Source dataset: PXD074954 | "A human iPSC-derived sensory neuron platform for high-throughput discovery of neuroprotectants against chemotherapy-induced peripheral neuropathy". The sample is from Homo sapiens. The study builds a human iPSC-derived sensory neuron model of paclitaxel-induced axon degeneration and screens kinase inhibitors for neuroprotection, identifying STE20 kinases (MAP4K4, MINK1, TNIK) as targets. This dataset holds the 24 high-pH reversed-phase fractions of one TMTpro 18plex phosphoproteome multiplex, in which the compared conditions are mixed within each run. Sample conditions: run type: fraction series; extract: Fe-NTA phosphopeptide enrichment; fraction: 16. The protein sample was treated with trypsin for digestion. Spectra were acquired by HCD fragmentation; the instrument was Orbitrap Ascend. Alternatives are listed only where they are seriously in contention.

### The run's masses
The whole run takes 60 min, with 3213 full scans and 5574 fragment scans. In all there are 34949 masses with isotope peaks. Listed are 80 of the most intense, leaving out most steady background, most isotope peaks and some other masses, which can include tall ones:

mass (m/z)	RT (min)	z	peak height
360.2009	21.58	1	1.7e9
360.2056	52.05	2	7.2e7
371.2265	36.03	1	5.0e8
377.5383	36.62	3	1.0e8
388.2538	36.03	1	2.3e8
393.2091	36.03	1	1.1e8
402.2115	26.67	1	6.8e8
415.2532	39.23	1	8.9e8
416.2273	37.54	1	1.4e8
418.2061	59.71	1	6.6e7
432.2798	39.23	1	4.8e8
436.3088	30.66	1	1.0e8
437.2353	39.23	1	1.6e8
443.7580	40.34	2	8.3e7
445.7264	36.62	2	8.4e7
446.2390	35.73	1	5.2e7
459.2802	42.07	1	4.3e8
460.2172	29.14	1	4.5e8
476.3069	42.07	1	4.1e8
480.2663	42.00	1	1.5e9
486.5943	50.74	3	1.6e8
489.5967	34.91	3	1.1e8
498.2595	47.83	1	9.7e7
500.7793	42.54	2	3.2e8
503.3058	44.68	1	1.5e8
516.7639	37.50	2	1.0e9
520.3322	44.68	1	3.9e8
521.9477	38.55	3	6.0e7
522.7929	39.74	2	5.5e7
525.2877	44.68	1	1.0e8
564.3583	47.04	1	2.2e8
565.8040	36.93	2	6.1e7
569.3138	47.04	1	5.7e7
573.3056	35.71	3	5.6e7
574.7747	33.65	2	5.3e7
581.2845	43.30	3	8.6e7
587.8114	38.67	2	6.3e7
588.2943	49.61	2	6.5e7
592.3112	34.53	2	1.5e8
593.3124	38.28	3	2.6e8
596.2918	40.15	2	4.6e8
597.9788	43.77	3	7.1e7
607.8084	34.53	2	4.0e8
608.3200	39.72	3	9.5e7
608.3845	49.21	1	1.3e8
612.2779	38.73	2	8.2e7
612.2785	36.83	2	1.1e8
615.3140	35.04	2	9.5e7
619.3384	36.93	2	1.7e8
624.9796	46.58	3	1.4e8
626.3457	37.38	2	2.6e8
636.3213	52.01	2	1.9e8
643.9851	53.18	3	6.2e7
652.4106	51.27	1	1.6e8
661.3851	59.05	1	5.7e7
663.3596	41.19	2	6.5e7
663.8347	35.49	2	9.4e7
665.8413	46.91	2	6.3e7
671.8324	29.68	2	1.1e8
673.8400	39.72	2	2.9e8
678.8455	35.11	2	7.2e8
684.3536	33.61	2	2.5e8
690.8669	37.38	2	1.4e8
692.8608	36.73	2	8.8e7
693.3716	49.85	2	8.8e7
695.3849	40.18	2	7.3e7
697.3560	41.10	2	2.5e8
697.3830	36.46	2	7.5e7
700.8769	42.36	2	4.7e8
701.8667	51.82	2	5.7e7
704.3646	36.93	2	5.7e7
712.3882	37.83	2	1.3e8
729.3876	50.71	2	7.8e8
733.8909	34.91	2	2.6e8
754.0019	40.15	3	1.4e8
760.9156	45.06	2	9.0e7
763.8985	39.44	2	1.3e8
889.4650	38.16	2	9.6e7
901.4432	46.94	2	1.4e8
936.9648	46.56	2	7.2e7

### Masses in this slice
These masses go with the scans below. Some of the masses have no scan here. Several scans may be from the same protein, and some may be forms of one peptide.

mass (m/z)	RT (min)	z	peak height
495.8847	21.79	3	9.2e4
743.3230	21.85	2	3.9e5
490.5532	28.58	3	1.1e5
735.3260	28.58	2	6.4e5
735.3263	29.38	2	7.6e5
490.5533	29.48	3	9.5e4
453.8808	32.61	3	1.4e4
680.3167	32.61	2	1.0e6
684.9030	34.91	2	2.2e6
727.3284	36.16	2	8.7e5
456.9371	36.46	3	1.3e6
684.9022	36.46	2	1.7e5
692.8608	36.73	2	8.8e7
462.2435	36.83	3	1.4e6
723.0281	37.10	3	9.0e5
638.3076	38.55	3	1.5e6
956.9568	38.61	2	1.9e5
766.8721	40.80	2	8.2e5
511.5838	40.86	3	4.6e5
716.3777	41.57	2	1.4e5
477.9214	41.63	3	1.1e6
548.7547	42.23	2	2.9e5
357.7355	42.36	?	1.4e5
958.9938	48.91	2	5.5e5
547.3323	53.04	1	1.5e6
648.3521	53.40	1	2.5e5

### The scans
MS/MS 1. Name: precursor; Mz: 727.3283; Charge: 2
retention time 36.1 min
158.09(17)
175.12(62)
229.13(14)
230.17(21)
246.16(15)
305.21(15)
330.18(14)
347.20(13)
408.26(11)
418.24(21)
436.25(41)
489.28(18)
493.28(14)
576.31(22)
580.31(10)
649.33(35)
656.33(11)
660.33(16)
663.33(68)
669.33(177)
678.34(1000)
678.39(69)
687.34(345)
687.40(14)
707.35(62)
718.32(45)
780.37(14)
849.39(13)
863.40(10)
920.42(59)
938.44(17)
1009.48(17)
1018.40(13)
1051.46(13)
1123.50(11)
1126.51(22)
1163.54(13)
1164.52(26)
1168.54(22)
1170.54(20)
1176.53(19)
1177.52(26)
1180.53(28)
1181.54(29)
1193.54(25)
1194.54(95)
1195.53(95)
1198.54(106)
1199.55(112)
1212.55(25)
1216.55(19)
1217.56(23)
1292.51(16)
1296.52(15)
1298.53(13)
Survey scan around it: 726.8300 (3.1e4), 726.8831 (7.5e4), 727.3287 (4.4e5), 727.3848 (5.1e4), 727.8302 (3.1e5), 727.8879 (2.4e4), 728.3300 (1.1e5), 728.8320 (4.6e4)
Interpretation: (tmtpro)-MGSS(ph)MSAATAR
Est. probability: 98%
Source protein: Serine/threonine-protein kinase 32C (STK32C, Q86UX6)
Assignments: [(678.34, "parent-H3PO4 2+"), (707.35, "y7"), (175.12, "y1"), (920.42, "y10-H3PO4"), (718.32, "parent-H2O 2+"), (436.25, "b1"), (649.33, "b4-H3PO4"), (576.31, "y6"), (418.24, "y4"), (489.28, "y5"), (938.44, "b7-H3PO4"), (1009.48, "b8-H3PO4"), (158.09, "y1-NH3"), (246.16, "y2"), (305.21, "tag ion"), (229.13, "y2-NH3"), (493.28, "b2"), (330.18, "y3-NH3"), (780.37, "b5-H3PO4"), (1018.40, "y10"), (347.20, "y3"), (408.26, "a1"), (863.40, "y9-H3PO4"), (580.31, "b3")]

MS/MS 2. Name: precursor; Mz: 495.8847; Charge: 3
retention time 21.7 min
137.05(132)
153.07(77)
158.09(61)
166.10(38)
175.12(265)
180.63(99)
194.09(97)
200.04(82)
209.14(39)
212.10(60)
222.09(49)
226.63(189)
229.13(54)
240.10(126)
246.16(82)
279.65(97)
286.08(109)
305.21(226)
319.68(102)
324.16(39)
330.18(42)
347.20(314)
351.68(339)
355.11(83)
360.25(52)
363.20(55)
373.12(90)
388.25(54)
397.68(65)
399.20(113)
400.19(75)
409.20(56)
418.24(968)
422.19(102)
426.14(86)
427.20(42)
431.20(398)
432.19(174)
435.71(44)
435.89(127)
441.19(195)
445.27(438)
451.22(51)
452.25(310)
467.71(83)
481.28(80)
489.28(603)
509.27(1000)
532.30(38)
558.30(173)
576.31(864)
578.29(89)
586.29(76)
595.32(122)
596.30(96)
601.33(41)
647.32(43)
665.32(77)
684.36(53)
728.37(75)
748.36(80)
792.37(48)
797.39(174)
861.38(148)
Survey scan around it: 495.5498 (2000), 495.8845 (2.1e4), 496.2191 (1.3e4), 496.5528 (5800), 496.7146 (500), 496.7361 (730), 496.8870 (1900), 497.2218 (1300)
Relative to scan 1, this peptide measures about 31.99 Da heavier. Recurring here: scan 1's y1, y2, y3, y4, y5 and y6.
Interpretation: (tmtpro)-M(ox)GSS(ph)M(ox)SAATAR
Est. probability: 80%
Next best: (tmtpro)-M(ox)GS(ph)SM(ox)SAATAR - 10%; (tmtpro)-M(ox)GSSM(ox)S(ph)AATAR - 5%
Positional isomers that this scan does not fully resolve.
Source protein: Serine/threonine-protein kinase 32C (STK32C, Q86UX6)
Assignments, assuming the first: [(509.27, "b2"), (418.24, "y4"), (576.31, "y6"), (489.28, "y5"), (445.27, "b2-CH4SO"), (347.20, "y3"), (452.25, "b1"), (175.12, "y1"), (305.21, "tag ion"), (558.30, "y6-H2O"), (279.65, "y6-H2O 2+"), (596.30, "b3"), (578.29, "b3-H2O"), (246.16, "y2"), (481.28, "a2"), (665.32, "b4-H3PO4"), (158.09, "y1-NH3"), (229.13, "y2-NH3"), (792.37, "y8-H3PO4"), (330.18, "y3-NH3"), (532.30, "b3-CH4SO")]

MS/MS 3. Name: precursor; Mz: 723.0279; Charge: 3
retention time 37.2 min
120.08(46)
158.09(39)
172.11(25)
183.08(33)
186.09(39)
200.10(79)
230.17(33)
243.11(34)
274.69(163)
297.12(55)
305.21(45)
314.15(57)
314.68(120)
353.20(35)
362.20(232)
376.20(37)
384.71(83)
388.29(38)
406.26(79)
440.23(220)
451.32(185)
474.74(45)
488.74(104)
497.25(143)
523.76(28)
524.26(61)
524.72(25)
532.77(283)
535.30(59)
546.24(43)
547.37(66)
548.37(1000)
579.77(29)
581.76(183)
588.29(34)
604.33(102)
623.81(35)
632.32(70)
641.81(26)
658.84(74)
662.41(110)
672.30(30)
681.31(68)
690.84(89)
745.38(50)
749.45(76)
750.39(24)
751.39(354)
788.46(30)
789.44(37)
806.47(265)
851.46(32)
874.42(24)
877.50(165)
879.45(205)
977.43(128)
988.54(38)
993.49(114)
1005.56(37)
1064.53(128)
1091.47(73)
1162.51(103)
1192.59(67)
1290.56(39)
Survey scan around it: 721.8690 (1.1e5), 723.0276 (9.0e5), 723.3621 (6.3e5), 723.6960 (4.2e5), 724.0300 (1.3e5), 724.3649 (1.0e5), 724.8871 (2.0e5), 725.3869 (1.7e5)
Interpretation: (tmtpro)-TES(ph)FQNAQAGSNPK(tmtpro)
Est. probability: 99%
Source protein: A-kinase anchor protein 1, mitochondrial (AKAP1, Q92667)
Assignments: [(548.37, "y2"), (751.39, "b4-H3PO4"), (806.47, "y5"), (879.45, "b5-H3PO4"), (451.32, "y1"), (877.50, "y6"), (274.69, "y2 2+"), (1064.53, "b7-H3PO4"), (977.43, "b5"), (993.49, "b6-H3PO4"), (662.41, "y3"), (1162.51, "b7"), (604.33, "b3-H3PO4"), (200.10, "internal-AQ"), (406.26, "b1"), (749.45, "y4"), (1091.47, "b6"), (1192.59, "b8-H3PO4"), (535.30, "b2"), (314.15, "internal-QNA"), (120.08, "immonium F"), (305.21, "tag ion"), (186.09, "internal-NA"), (158.09, "internal-NA-CO"), (1290.56, "b8"), (988.54, "y7-NH3"), (1005.56, "y7"), (789.44, "y5-NH3"), (243.11, "internal-QN"), (788.46, "y5-H2O"), (172.11, "internal-AQ-CO")]

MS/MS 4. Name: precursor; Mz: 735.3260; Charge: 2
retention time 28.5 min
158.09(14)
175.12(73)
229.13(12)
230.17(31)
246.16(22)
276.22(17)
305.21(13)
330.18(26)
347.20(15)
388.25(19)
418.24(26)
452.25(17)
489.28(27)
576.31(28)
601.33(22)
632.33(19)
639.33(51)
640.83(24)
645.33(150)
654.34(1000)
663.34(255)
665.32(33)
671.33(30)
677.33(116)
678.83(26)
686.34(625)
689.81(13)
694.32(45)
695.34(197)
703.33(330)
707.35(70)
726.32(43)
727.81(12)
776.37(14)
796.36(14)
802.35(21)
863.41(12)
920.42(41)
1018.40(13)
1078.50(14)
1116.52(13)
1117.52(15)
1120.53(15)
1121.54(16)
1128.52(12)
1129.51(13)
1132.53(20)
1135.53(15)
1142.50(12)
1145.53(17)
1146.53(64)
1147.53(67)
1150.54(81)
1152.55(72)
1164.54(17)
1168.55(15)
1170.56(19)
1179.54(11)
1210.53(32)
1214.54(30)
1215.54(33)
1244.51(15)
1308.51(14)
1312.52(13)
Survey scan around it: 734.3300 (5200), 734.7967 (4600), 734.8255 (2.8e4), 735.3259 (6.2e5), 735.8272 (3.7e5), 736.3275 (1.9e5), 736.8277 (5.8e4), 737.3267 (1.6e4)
Compared with scan 1, this peptide measures about 16.00 Da heavier. The peaks in common include that scan's y1, y2, y3, y4, y5, y6, y7 and y10. Shifted by that mass: scan 1's b1 to 452.25.
Interpretation: (tmtpro)-M(ox)GSS(ph)MSAATAR
Est. probability: 85%
Next best: (tmtpro)-M(ox)GS(ph)SMSAATAR - 10%
Positional isomers that this scan does not fully resolve.
Source protein: Serine/threonine-protein kinase 32C (STK32C, Q86UX6)
Assignments, assuming the first: [(686.34, "parent-H3PO4 2+"), (703.33, "parent-CH4SO 2+"), (175.12, "y1"), (707.35, "y7"), (726.32, "parent-H2O 2+"), (920.42, "y10-H3PO4"), (665.32, "b4-H3PO4"), (576.31, "y6"), (489.28, "y5"), (418.24, "y4"), (330.18, "y3-NH3"), (246.16, "y2"), (452.25, "b1"), (347.20, "y3"), (796.36, "b5-H3PO4"), (158.09, "y1-NH3"), (776.37, "y8-H3PO4"), (1018.40, "y10"), (305.21, "tag ion"), (863.41, "y9-H3PO4"), (229.13, "y2-NH3")]

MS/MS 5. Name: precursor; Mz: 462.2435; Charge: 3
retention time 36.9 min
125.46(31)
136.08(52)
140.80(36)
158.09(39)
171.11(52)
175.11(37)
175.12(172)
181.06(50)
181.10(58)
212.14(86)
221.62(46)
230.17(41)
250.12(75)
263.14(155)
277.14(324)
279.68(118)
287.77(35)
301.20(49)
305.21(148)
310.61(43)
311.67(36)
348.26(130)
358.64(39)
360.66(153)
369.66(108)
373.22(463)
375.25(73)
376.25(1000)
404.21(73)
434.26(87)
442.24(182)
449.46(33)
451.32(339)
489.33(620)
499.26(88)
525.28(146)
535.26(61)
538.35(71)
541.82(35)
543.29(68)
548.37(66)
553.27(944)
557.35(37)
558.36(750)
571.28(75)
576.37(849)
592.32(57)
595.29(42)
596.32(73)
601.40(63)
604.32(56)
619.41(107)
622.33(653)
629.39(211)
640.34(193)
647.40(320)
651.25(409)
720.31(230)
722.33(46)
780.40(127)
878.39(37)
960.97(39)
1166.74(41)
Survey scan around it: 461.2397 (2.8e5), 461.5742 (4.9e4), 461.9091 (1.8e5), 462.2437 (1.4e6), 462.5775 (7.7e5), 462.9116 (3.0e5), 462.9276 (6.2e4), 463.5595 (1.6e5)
Interpretation: (tmtpro)-AISAPTS(ph)PTR
Est. probability: 99%
Source protein: Mitochondrial dynamics protein MIEF1 (MIEF1, Q9NQG6)
Assignments: [(376.25, "b1"), (576.37, "b3"), (558.36, "b3-H2O"), (489.33, "b2"), (373.22, "y3"), (647.40, "b4"), (720.31, "y6-H2O"), (629.39, "b4-H2O"), (640.34, "y6-H3PO4"), (442.24, "y4-H3PO4"), (175.12, "y1"), (360.66, "y6-H2O 2+"), (305.21, "tag ion"), (348.26, "a1"), (369.66, "y6 2+"), (619.41, "a4"), (543.29, "y5-H3PO4"), (548.37, "a3"), (221.62, "y4-H3PO4 2+"), (158.09, "y1-NH3")]

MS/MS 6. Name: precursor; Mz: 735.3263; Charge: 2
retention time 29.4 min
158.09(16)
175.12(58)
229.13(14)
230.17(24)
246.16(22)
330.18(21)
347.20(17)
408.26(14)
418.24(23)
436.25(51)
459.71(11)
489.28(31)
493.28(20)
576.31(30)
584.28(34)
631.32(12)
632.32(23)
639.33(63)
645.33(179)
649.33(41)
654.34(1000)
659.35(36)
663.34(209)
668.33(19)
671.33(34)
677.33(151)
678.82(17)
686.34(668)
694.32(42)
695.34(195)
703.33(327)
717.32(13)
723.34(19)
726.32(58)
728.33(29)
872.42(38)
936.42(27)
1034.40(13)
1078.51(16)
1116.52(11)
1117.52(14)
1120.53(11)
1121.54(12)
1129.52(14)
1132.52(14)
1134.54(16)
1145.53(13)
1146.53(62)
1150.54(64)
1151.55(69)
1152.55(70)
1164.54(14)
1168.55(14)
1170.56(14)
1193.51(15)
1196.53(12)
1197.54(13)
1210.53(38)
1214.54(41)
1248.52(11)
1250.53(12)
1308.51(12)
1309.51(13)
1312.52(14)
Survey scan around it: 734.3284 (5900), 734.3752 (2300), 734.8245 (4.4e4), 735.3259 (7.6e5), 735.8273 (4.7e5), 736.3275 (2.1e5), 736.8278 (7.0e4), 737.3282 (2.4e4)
Same precursor as scan 4. A modification may sit on another residue here, which would move the fragments between the two sites. Recurring here: that scan's y1, y2, y3, y4, y5 and y6.
Interpretation: (tmtpro)-MGSS(ph)M(ox)SAATAR
Est. probability: 65%
Next best: (tmtpro)-MGS(ph)SM(ox)SAATAR - 30%
Positional isomers that this scan does not fully resolve.
Source protein: Serine/threonine-protein kinase 32C (STK32C, Q86UX6)
Assignments, assuming the first: [(686.34, "parent-H3PO4 2+"), (703.33, "parent-CH4SO 2+"), (175.12, "y1"), (726.32, "parent-H2O 2+"), (436.25, "b1"), (649.33, "b4-H3PO4"), (659.35, "y7-CH4SO"), (489.28, "y5"), (576.31, "y6"), (936.42, "y10-H3PO4"), (418.24, "y4"), (246.16, "y2"), (330.18, "y3-NH3"), (493.28, "b2"), (723.34, "y7"), (347.20, "y3"), (158.09, "y1-NH3"), (229.13, "y2-NH3"), (408.26, "a1"), (1034.40, "y10")]

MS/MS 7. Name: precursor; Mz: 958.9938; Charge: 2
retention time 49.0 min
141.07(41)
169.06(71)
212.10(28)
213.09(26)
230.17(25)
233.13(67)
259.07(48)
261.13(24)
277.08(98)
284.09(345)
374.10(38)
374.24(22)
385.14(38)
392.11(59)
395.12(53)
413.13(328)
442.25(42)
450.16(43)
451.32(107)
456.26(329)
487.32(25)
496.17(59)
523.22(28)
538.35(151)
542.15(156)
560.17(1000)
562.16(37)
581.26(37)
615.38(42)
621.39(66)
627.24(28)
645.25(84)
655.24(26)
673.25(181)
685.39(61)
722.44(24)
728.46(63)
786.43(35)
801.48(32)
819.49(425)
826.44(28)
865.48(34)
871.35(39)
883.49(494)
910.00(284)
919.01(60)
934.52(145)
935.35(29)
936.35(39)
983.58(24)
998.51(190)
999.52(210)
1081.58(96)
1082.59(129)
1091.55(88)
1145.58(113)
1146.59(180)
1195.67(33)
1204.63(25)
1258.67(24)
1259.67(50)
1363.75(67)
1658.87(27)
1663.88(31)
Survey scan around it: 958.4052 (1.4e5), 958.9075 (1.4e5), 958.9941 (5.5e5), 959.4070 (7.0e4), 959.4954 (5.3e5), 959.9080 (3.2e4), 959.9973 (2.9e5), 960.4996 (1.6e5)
Interpretation: (tmtpro)-S(ph)LQLPASPAPDPSPR
Est. probability: 90%
Source protein: Pleckstrin homology domain-containing family A member 6 (PLEKHA6, Q9Y2H5)
Assignments: [(456.26, "y4"), (910.00, "parent-H3PO4 2+"), (1091.55, "y11"), (1363.75, "b11-H3PO4"), (728.46, "b4-H3PO4"), (615.38, "b3-H3PO4"), (826.44, "b4"), (1204.63, "y12"), (487.32, "b2-H3PO4"), (983.58, "b7-H3PO4")]

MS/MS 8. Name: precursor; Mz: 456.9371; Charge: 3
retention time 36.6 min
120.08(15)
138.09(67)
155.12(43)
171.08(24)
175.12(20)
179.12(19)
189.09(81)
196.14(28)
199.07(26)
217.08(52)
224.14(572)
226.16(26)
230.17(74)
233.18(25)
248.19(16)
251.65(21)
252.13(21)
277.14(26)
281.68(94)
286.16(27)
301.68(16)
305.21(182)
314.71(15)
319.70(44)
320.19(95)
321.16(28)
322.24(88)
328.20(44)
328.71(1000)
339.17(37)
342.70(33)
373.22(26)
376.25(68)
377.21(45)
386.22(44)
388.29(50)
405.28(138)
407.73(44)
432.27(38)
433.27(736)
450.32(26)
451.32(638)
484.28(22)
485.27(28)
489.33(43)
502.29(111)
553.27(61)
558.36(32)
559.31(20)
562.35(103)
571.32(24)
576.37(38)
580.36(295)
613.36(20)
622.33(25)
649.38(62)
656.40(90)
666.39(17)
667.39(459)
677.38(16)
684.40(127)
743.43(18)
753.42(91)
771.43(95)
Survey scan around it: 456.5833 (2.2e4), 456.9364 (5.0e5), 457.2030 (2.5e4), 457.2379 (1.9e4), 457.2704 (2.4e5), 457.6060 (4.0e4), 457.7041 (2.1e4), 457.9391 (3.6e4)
Interpretation: (tmtpro)-QS(-h2o)SLSEK(tmtpro)
Est. probability: 90%
Source protein: Kinesin-like protein KIF21A (KIF21A, Q7Z4S6)
Assignments: [(433.27, "b1"), (451.32, "y1"), (667.39, "y3"), (580.36, "y2"), (305.21, "tag ion"), (405.28, "a1"), (684.40, "b4-H2O"), (502.29, "b2"), (562.35, "y2-H2O"), (771.43, "b5-H2O"), (281.68, "y2-H2O 2+"), (189.09, "internal-SE-CO"), (649.38, "y3-H2O"), (217.08, "internal-SE"), (485.27, "b2-NH3"), (199.07, "internal-SE-H2O"), (226.16, "y1 2+"), (571.32, "b3-H2O"), (484.28, "b2-H2O")]

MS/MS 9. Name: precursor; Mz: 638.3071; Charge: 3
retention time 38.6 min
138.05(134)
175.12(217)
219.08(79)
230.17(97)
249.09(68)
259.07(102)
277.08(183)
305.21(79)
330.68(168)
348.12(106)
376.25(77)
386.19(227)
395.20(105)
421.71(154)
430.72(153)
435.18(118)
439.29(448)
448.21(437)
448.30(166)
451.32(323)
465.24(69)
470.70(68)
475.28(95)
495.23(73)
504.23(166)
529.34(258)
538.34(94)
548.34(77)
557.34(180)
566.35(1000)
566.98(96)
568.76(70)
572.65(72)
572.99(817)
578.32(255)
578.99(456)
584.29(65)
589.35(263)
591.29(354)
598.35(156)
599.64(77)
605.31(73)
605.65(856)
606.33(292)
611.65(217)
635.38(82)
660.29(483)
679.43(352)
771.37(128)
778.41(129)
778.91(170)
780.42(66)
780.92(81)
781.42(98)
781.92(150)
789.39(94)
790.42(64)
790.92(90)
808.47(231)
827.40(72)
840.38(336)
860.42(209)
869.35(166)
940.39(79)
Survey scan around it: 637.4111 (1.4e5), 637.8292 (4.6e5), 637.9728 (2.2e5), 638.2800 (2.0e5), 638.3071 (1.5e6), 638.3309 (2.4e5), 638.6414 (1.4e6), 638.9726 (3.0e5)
Interpretation: (tmtpro)-C(cam)GS(ph)PTAM(ox)EIDK(tmtpro)
Est. probability: 99%
Source protein: Inositol-trisphosphate 3-kinase B (ITPKB, P27987)
Assignments: [(566.35, "y2"), (605.65, "parent-H3PO4 3+"), (591.29, "b3-H3PO4"), (679.43, "y3"), (451.32, "y1"), (808.47, "y4"), (860.42, "b6-H3PO4"), (869.35, "b5-H2O"), (348.12, "internal-AM(ox)E"), (789.39, "b5-H3PO4"), (305.21, "tag ion"), (940.39, "b6-H2O"), (548.34, "y2-H2O"), (465.24, "b1")]

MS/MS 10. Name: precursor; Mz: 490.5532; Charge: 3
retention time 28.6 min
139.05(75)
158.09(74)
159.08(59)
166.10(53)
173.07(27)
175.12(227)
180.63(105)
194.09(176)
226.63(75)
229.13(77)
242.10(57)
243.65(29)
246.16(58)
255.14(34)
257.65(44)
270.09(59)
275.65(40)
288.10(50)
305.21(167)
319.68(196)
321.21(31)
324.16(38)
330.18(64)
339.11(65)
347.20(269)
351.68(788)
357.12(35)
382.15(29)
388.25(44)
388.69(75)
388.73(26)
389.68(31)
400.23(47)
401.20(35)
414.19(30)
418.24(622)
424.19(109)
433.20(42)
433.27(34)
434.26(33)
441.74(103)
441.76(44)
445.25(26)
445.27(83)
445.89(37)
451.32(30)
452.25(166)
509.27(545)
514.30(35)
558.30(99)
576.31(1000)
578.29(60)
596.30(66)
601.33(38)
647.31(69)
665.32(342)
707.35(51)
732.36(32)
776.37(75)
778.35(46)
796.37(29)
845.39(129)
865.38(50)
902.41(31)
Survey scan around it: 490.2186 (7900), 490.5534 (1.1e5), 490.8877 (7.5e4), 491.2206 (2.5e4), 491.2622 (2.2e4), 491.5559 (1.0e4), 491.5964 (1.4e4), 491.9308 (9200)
The same neutral mass as scan 4, at another charge and at about the same time. Recurring here: scan 4's b1, y1, y2, y3, y4, y6 and y7.
Interpretation: (tmtpro)-M(ox)GSS(ph)MSAATAR
Est. probability: 98%
Source protein: Serine/threonine-protein kinase 32C (STK32C, Q86UX6)
Assignments: [(576.31, "y6"), (418.24, "y4"), (509.27, "b2"), (665.32, "b4-H3PO4"), (347.20, "y3"), (175.12, "y1"), (305.21, "tag ion"), (452.25, "b1"), (558.30, "y6-H2O"), (445.27, "b2-CH4SO"), (229.13, "y2-NH3"), (388.69, "y8-H3PO4 2+"), (776.37, "y8-H3PO4"), (158.09, "y1-NH3"), (596.30, "b3"), (330.18, "y3-NH3"), (578.29, "b3-H2O"), (159.08, "internal-SA"), (246.16, "y2"), (707.35, "y7"), (400.23, "y4-H2O"), (796.37, "b5-H3PO4")]

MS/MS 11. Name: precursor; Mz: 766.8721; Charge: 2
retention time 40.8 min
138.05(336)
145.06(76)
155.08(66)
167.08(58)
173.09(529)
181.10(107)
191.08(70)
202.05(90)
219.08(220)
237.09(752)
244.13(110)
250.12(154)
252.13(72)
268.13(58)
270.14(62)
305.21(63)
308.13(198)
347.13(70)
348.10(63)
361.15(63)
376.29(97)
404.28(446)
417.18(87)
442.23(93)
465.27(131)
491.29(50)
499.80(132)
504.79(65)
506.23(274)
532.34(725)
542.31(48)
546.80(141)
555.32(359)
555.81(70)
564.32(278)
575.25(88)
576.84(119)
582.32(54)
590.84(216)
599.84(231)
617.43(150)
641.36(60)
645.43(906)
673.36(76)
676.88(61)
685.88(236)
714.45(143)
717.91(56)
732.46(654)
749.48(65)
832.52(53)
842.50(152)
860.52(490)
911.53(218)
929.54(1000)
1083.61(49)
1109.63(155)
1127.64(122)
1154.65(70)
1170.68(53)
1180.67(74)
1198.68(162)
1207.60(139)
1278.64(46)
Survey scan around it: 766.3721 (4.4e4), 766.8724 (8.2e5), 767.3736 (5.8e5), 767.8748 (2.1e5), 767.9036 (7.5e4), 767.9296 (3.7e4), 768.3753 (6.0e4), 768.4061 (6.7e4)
Interpretation: (tmtpro)-VQISQS(ph)PTAM(ox)A
Est. probability: 99%
Source protein: Ephrin type-B receptor 1 (EPHB1, P54762)
Assignments: [(929.54, "b6-H3PO4"), (645.43, "b3"), (237.09, "y2"), (532.34, "b2"), (732.46, "b4"), (173.09, "y2-CH4SO"), (860.52, "b5"), (404.28, "b1"), (506.23, "y5"), (219.08, "y2-H2O"), (308.13, "y3"), (1198.68, "b9-H3PO4"), (842.50, "b5-H2O"), (617.43, "a3"), (714.45, "b4-H2O"), (1207.60, "b8-H2O"), (1127.64, "b8-H3PO4"), (244.13, "y3-CH4SO"), (376.29, "a1"), (442.23, "y5-CH4SO"), (575.25, "y6-H3PO4"), (417.18, "internal-PTAM(ox)"), (252.13, "internal-PTA-H2O"), (305.21, "tag ion"), (270.14, "internal-PTA"), (832.52, "a5"), (1278.64, "b9-H2O")]

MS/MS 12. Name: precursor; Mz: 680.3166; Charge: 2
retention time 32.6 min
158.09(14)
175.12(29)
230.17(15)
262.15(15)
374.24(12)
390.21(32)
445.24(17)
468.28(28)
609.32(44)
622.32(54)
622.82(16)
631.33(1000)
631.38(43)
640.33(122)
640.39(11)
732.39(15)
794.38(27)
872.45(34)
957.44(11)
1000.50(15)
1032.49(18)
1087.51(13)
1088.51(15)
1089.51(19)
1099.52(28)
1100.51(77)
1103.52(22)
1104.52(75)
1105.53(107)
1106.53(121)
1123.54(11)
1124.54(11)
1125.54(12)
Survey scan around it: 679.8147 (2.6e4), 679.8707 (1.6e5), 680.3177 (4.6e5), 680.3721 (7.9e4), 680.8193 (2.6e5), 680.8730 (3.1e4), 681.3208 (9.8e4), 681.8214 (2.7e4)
Interpretation: (tmtpro)-YYTGT(ph)QSR
Est. probability: 95%
Source protein: Adhesion G protein-coupled receptor L1 (ADGRL1, O94910)
Assignments: [(631.33, "parent-H3PO4 2+"), (872.45, "b5-H3PO4"), (390.21, "y3"), (175.12, "y1"), (468.28, "b1"), (794.38, "y7-H3PO4"), (732.39, "b3"), (262.15, "y2"), (1000.50, "b6-H3PO4"), (158.09, "y1-NH3")]

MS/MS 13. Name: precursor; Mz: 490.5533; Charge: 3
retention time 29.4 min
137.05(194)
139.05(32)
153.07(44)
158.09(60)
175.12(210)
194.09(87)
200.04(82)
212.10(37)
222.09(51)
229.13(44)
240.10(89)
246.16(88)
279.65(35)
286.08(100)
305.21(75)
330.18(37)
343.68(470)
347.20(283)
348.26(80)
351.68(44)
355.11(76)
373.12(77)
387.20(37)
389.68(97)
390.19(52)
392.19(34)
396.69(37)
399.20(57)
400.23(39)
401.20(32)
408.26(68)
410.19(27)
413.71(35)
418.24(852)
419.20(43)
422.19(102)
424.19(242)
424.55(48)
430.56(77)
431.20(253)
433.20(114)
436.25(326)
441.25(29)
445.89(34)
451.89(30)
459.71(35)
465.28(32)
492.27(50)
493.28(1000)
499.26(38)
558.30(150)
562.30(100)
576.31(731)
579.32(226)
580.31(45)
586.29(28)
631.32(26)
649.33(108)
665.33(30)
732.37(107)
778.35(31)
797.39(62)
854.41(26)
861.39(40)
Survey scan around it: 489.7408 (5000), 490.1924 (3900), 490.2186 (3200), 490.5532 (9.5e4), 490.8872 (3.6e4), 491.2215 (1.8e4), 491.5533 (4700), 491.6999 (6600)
Same precursor as scan 10. A modification may sit on another residue here, which would move the fragments between the two sites. Recurring here: scan 10's y1, y2, y3, y4 and y6.
Interpretation: (tmtpro)-MGSS(ph)M(ox)SAATAR
Est. probability: 90%
Next best: (tmtpro)-MGSSM(ox)S(ph)AATAR - 10%
Positional isomers that this scan does not fully resolve.
Source protein: Serine/threonine-protein kinase 32C (STK32C, Q86UX6)
Assignments, assuming the first: [(493.28, "b2"), (418.24, "y4"), (576.31, "y6"), (436.25, "b1"), (347.20, "y3"), (175.12, "y1"), (558.30, "y6-H2O"), (649.33, "b4-H3PO4"), (562.30, "b3-H2O"), (246.16, "y2"), (305.21, "tag ion"), (408.26, "a1"), (158.09, "y1-NH3"), (580.31, "b3"), (229.13, "y2-NH3"), (400.23, "y4-H2O"), (330.18, "y3-NH3"), (396.69, "y8-H3PO4 2+"), (279.65, "y6-H2O 2+"), (465.28, "a2")]

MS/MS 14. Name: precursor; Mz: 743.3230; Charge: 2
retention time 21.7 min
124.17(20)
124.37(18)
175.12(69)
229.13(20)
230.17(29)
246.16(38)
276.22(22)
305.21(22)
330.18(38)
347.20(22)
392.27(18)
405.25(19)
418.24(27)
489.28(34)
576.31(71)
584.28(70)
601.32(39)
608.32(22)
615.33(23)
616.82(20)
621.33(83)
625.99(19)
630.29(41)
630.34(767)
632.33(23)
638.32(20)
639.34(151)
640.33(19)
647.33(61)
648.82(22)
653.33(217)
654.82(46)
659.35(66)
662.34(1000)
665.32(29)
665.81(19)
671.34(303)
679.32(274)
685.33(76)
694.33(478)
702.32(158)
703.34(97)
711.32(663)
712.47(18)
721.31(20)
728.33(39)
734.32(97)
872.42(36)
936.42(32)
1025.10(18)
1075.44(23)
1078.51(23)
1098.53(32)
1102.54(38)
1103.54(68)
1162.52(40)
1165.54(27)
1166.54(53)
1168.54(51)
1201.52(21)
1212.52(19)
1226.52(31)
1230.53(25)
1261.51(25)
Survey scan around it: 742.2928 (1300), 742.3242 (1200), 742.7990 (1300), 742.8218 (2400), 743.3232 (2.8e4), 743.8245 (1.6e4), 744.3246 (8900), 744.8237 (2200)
Compared with scan 13, the neutral mass is about 15.99 Da heavier. Shared peaks include scan 13's y1, y2, y3, y4 and y6.
Interpretation: (tmtpro)-M(ox)GSS(ph)M(ox)SAATAR
Est. probability: 55%
Next best: (tmtpro)-M(ox)GS(ph)SM(ox)SAATAR - 45%
Positional isomers that this scan does not fully resolve.
Source protein: Serine/threonine-protein kinase 32C (STK32C, Q86UX6)
Assignments, assuming the first: [(711.32, "parent-CH4SO 2+"), (694.33, "parent-H3PO4 2+"), (734.32, "parent-H2O 2+"), (576.31, "y6"), (175.12, "y1"), (659.35, "y7-CH4SO"), (330.18, "y3-NH3"), (246.16, "y2"), (489.28, "y5"), (936.42, "y10-H3PO4"), (665.32, "b4-H3PO4"), (418.24, "y4"), (1075.44, "b8-CH4SO"), (305.21, "tag ion"), (347.20, "y3"), (229.13, "y2-NH3")]

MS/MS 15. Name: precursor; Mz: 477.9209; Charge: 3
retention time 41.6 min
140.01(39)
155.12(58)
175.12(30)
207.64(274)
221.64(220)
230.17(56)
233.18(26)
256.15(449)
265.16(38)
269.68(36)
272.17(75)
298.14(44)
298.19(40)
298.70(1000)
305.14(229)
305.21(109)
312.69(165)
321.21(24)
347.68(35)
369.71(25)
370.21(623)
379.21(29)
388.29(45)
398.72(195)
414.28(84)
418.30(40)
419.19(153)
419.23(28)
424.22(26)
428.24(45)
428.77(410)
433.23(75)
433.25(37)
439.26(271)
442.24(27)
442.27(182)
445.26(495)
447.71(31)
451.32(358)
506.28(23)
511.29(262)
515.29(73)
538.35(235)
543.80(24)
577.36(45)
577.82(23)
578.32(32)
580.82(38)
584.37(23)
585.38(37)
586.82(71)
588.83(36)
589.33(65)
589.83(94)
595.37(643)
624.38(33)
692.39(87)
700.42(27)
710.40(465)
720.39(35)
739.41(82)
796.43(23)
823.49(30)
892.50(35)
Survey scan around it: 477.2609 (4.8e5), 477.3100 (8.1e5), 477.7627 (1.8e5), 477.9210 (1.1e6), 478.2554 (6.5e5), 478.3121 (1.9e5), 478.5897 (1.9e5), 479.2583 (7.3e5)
Interpretation: (tmtpro)-HS(ph)LDGSK(tmtpro)
Est. probability: 99%
Source protein: Capping protein-inhibiting regulator of actin dynamics (CRACD, Q6ZU35)
Assignments: [(595.37, "y3"), (370.21, "b4-H3PO4 2+"), (445.26, "parent-H3PO4 3+"), (710.40, "y4"), (256.15, "b2-H3PO4 2+"), (451.32, "y1"), (511.29, "b2-H3PO4"), (538.35, "y2"), (305.14, "b2 2+"), (221.64, "b1 2+"), (398.72, "b5-H3PO4 2+"), (442.27, "b1"), (312.69, "b3-H3PO4 2+"), (419.19, "b4 2+"), (305.21, "tag ion"), (692.39, "y4-H2O"), (414.28, "a1"), (739.41, "b4-H3PO4"), (577.36, "y3-H2O"), (298.19, "y3 2+"), (269.68, "y2 2+"), (892.50, "y6-H3PO4"), (624.38, "b3-H3PO4"), (447.71, "b5 2+"), (823.49, "y5"), (442.24, "b6-H3PO4 2+"), (796.43, "b5-H3PO4")]

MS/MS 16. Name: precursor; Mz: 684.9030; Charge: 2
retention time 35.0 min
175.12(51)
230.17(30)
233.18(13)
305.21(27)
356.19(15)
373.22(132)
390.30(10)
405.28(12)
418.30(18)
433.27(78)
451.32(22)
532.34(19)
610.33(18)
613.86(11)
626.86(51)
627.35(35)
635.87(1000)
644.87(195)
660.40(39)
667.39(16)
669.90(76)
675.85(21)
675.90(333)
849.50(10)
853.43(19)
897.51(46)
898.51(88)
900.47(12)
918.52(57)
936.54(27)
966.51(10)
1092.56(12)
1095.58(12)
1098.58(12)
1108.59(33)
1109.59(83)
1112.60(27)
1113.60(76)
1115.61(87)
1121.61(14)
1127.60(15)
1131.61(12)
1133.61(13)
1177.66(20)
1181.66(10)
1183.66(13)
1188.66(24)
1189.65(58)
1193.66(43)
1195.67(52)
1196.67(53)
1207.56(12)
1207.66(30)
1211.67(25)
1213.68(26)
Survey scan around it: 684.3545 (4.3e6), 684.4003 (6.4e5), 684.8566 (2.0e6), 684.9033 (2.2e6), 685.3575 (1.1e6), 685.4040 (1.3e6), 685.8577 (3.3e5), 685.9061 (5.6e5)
Interpretation: (tmtpro)-QSS(-h2o)LSEK(tmtpro)
Est. probability: 45%
Next best: (tmtpro)-QS(-h2o)SLSEK(tmtpro) - 10%
Positional isomers that this scan does not fully resolve.
Source protein: Kinesin-like protein KIF21A (KIF21A, Q7Z4S6), if the peptide is right
Assignments, assuming the first: [(675.90, "parent-H2O 2+"), (433.27, "b1"), (918.52, "y6-H2O"), (305.21, "tag ion"), (936.54, "y6"), (451.32, "y1"), (667.39, "y3"), (405.28, "a1"), (900.47, "b6-H2O"), (849.50, "y5")]

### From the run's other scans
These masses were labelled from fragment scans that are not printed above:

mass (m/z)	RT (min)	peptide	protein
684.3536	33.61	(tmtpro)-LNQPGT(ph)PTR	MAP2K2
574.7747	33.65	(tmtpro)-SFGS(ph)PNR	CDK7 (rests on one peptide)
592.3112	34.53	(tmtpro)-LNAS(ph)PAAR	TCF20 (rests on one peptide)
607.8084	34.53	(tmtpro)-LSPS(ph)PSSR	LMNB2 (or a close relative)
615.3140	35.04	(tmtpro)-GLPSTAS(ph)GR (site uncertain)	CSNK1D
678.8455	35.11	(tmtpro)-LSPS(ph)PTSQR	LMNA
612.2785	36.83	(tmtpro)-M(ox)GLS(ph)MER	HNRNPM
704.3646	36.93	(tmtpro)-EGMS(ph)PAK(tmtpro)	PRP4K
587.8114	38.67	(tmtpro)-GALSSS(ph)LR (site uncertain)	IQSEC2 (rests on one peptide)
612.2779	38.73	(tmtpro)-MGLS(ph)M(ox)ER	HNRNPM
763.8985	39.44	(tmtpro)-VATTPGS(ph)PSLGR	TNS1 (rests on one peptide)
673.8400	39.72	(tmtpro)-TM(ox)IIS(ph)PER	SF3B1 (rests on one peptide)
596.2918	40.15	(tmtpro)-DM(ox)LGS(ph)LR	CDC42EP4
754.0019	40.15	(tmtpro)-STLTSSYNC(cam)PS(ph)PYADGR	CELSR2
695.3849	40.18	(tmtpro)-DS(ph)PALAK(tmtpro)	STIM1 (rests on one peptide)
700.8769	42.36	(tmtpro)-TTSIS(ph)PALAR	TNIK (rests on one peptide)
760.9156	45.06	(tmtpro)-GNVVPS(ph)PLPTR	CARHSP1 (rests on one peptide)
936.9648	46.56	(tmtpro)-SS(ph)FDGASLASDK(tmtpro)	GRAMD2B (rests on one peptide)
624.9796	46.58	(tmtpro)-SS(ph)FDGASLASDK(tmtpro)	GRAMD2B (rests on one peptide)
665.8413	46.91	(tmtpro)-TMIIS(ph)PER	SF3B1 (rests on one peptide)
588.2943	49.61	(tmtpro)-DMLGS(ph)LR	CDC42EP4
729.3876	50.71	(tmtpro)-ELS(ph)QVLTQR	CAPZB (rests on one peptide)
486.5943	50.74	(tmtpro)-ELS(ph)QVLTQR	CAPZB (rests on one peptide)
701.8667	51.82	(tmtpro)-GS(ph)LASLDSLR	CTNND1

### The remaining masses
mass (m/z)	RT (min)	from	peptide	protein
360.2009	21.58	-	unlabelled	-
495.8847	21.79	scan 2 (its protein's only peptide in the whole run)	(tmtpro)-M(ox)GSS(ph)M(ox)SAATAR (site uncertain)	STK32C (rests on one peptide)
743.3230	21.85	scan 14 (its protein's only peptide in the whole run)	(tmtpro)-M(ox)GSS(ph)M(ox)SAATAR (site uncertain)	STK32C (rests on one peptide)
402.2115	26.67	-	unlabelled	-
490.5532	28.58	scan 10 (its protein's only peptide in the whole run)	(tmtpro)-M(ox)GSS(ph)MSAATAR	STK32C (rests on one peptide)
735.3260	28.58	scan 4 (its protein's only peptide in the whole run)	(tmtpro)-M(ox)GSS(ph)MSAATAR (site uncertain)	STK32C (rests on one peptide)
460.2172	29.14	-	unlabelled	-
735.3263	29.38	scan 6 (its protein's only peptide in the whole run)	(tmtpro)-MGSS(ph)M(ox)SAATAR (site uncertain)	STK32C (rests on one peptide)
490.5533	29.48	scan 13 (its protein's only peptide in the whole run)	(tmtpro)-MGSS(ph)M(ox)SAATAR (site uncertain)	STK32C (rests on one peptide)
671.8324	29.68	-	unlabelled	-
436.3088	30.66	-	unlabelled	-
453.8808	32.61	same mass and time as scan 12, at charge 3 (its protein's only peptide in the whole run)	(tmtpro)-YYTGT(ph)QSR	ADGRL1 (rests on one peptide)
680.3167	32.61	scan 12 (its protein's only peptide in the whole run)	(tmtpro)-YYTGT(ph)QSR	ADGRL1 (rests on one peptide)
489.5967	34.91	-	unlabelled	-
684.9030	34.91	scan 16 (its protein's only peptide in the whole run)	(tmtpro)-QSS(-h2o)LSEK(tmtpro) (only a guess)	KIF21A, if the peptide is right (rests on one peptide)
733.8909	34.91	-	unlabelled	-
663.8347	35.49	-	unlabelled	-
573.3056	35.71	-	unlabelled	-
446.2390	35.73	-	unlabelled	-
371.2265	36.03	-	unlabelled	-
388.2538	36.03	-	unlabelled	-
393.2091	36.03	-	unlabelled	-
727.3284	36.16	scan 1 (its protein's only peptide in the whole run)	(tmtpro)-MGSS(ph)MSAATAR	STK32C (rests on one peptide)
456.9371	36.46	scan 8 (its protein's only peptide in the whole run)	(tmtpro)-QS(-h2o)SLSEK(tmtpro)	KIF21A (rests on one peptide)
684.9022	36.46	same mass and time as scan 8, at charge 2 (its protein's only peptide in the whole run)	(tmtpro)-QS(-h2o)SLSEK(tmtpro)	KIF21A (rests on one peptide)
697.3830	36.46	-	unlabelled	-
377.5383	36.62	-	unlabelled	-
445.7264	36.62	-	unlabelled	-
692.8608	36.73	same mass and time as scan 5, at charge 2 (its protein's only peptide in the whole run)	(tmtpro)-AISAPTS(ph)PTR	MIEF1 (rests on one peptide)
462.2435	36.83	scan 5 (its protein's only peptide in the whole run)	(tmtpro)-AISAPTS(ph)PTR	MIEF1 (rests on one peptide)
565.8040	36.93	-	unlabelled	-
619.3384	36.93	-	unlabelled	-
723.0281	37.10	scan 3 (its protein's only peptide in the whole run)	(tmtpro)-TES(ph)FQNAQAGSNPK(tmtpro)	AKAP1 (rests on one peptide)
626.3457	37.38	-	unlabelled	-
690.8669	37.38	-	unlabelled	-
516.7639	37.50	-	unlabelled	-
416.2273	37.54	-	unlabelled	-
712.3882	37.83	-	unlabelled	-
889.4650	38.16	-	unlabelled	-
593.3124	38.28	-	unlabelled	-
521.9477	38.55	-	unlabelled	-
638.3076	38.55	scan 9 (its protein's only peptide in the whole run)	(tmtpro)-C(cam)GS(ph)PTAM(ox)EIDK(tmtpro)	ITPKB (rests on one peptide)
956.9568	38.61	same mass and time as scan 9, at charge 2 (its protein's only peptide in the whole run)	(tmtpro)-C(cam)GS(ph)PTAM(ox)EIDK(tmtpro)	ITPKB (rests on one peptide)
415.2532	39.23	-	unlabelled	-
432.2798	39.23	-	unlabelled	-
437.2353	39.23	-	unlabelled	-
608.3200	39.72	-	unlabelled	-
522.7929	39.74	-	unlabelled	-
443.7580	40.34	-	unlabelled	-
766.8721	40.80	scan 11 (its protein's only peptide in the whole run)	(tmtpro)-VQISQS(ph)PTAM(ox)A	EPHB1 (rests on one peptide)
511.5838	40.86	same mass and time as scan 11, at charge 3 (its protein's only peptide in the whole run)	(tmtpro)-VQISQS(ph)PTAM(ox)A	EPHB1 (rests on one peptide)
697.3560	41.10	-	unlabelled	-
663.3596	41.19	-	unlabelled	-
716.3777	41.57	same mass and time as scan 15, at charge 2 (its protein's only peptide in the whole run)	(tmtpro)-HS(ph)LDGSK(tmtpro)	CRACD (rests on one peptide)
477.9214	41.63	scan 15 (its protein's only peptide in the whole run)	(tmtpro)-HS(ph)LDGSK(tmtpro)	CRACD (rests on one peptide)
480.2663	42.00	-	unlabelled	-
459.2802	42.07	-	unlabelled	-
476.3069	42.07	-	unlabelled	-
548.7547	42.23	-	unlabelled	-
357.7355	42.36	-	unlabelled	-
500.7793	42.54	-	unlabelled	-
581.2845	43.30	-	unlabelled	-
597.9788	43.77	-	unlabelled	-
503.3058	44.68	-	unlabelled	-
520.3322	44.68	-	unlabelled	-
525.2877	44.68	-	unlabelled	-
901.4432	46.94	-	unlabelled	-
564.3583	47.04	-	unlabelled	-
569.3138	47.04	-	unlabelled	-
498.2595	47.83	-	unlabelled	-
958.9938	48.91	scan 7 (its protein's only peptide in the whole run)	(tmtpro)-S(ph)LQLPASPAPDPSPR	PLEKHA6 (rests on one peptide)
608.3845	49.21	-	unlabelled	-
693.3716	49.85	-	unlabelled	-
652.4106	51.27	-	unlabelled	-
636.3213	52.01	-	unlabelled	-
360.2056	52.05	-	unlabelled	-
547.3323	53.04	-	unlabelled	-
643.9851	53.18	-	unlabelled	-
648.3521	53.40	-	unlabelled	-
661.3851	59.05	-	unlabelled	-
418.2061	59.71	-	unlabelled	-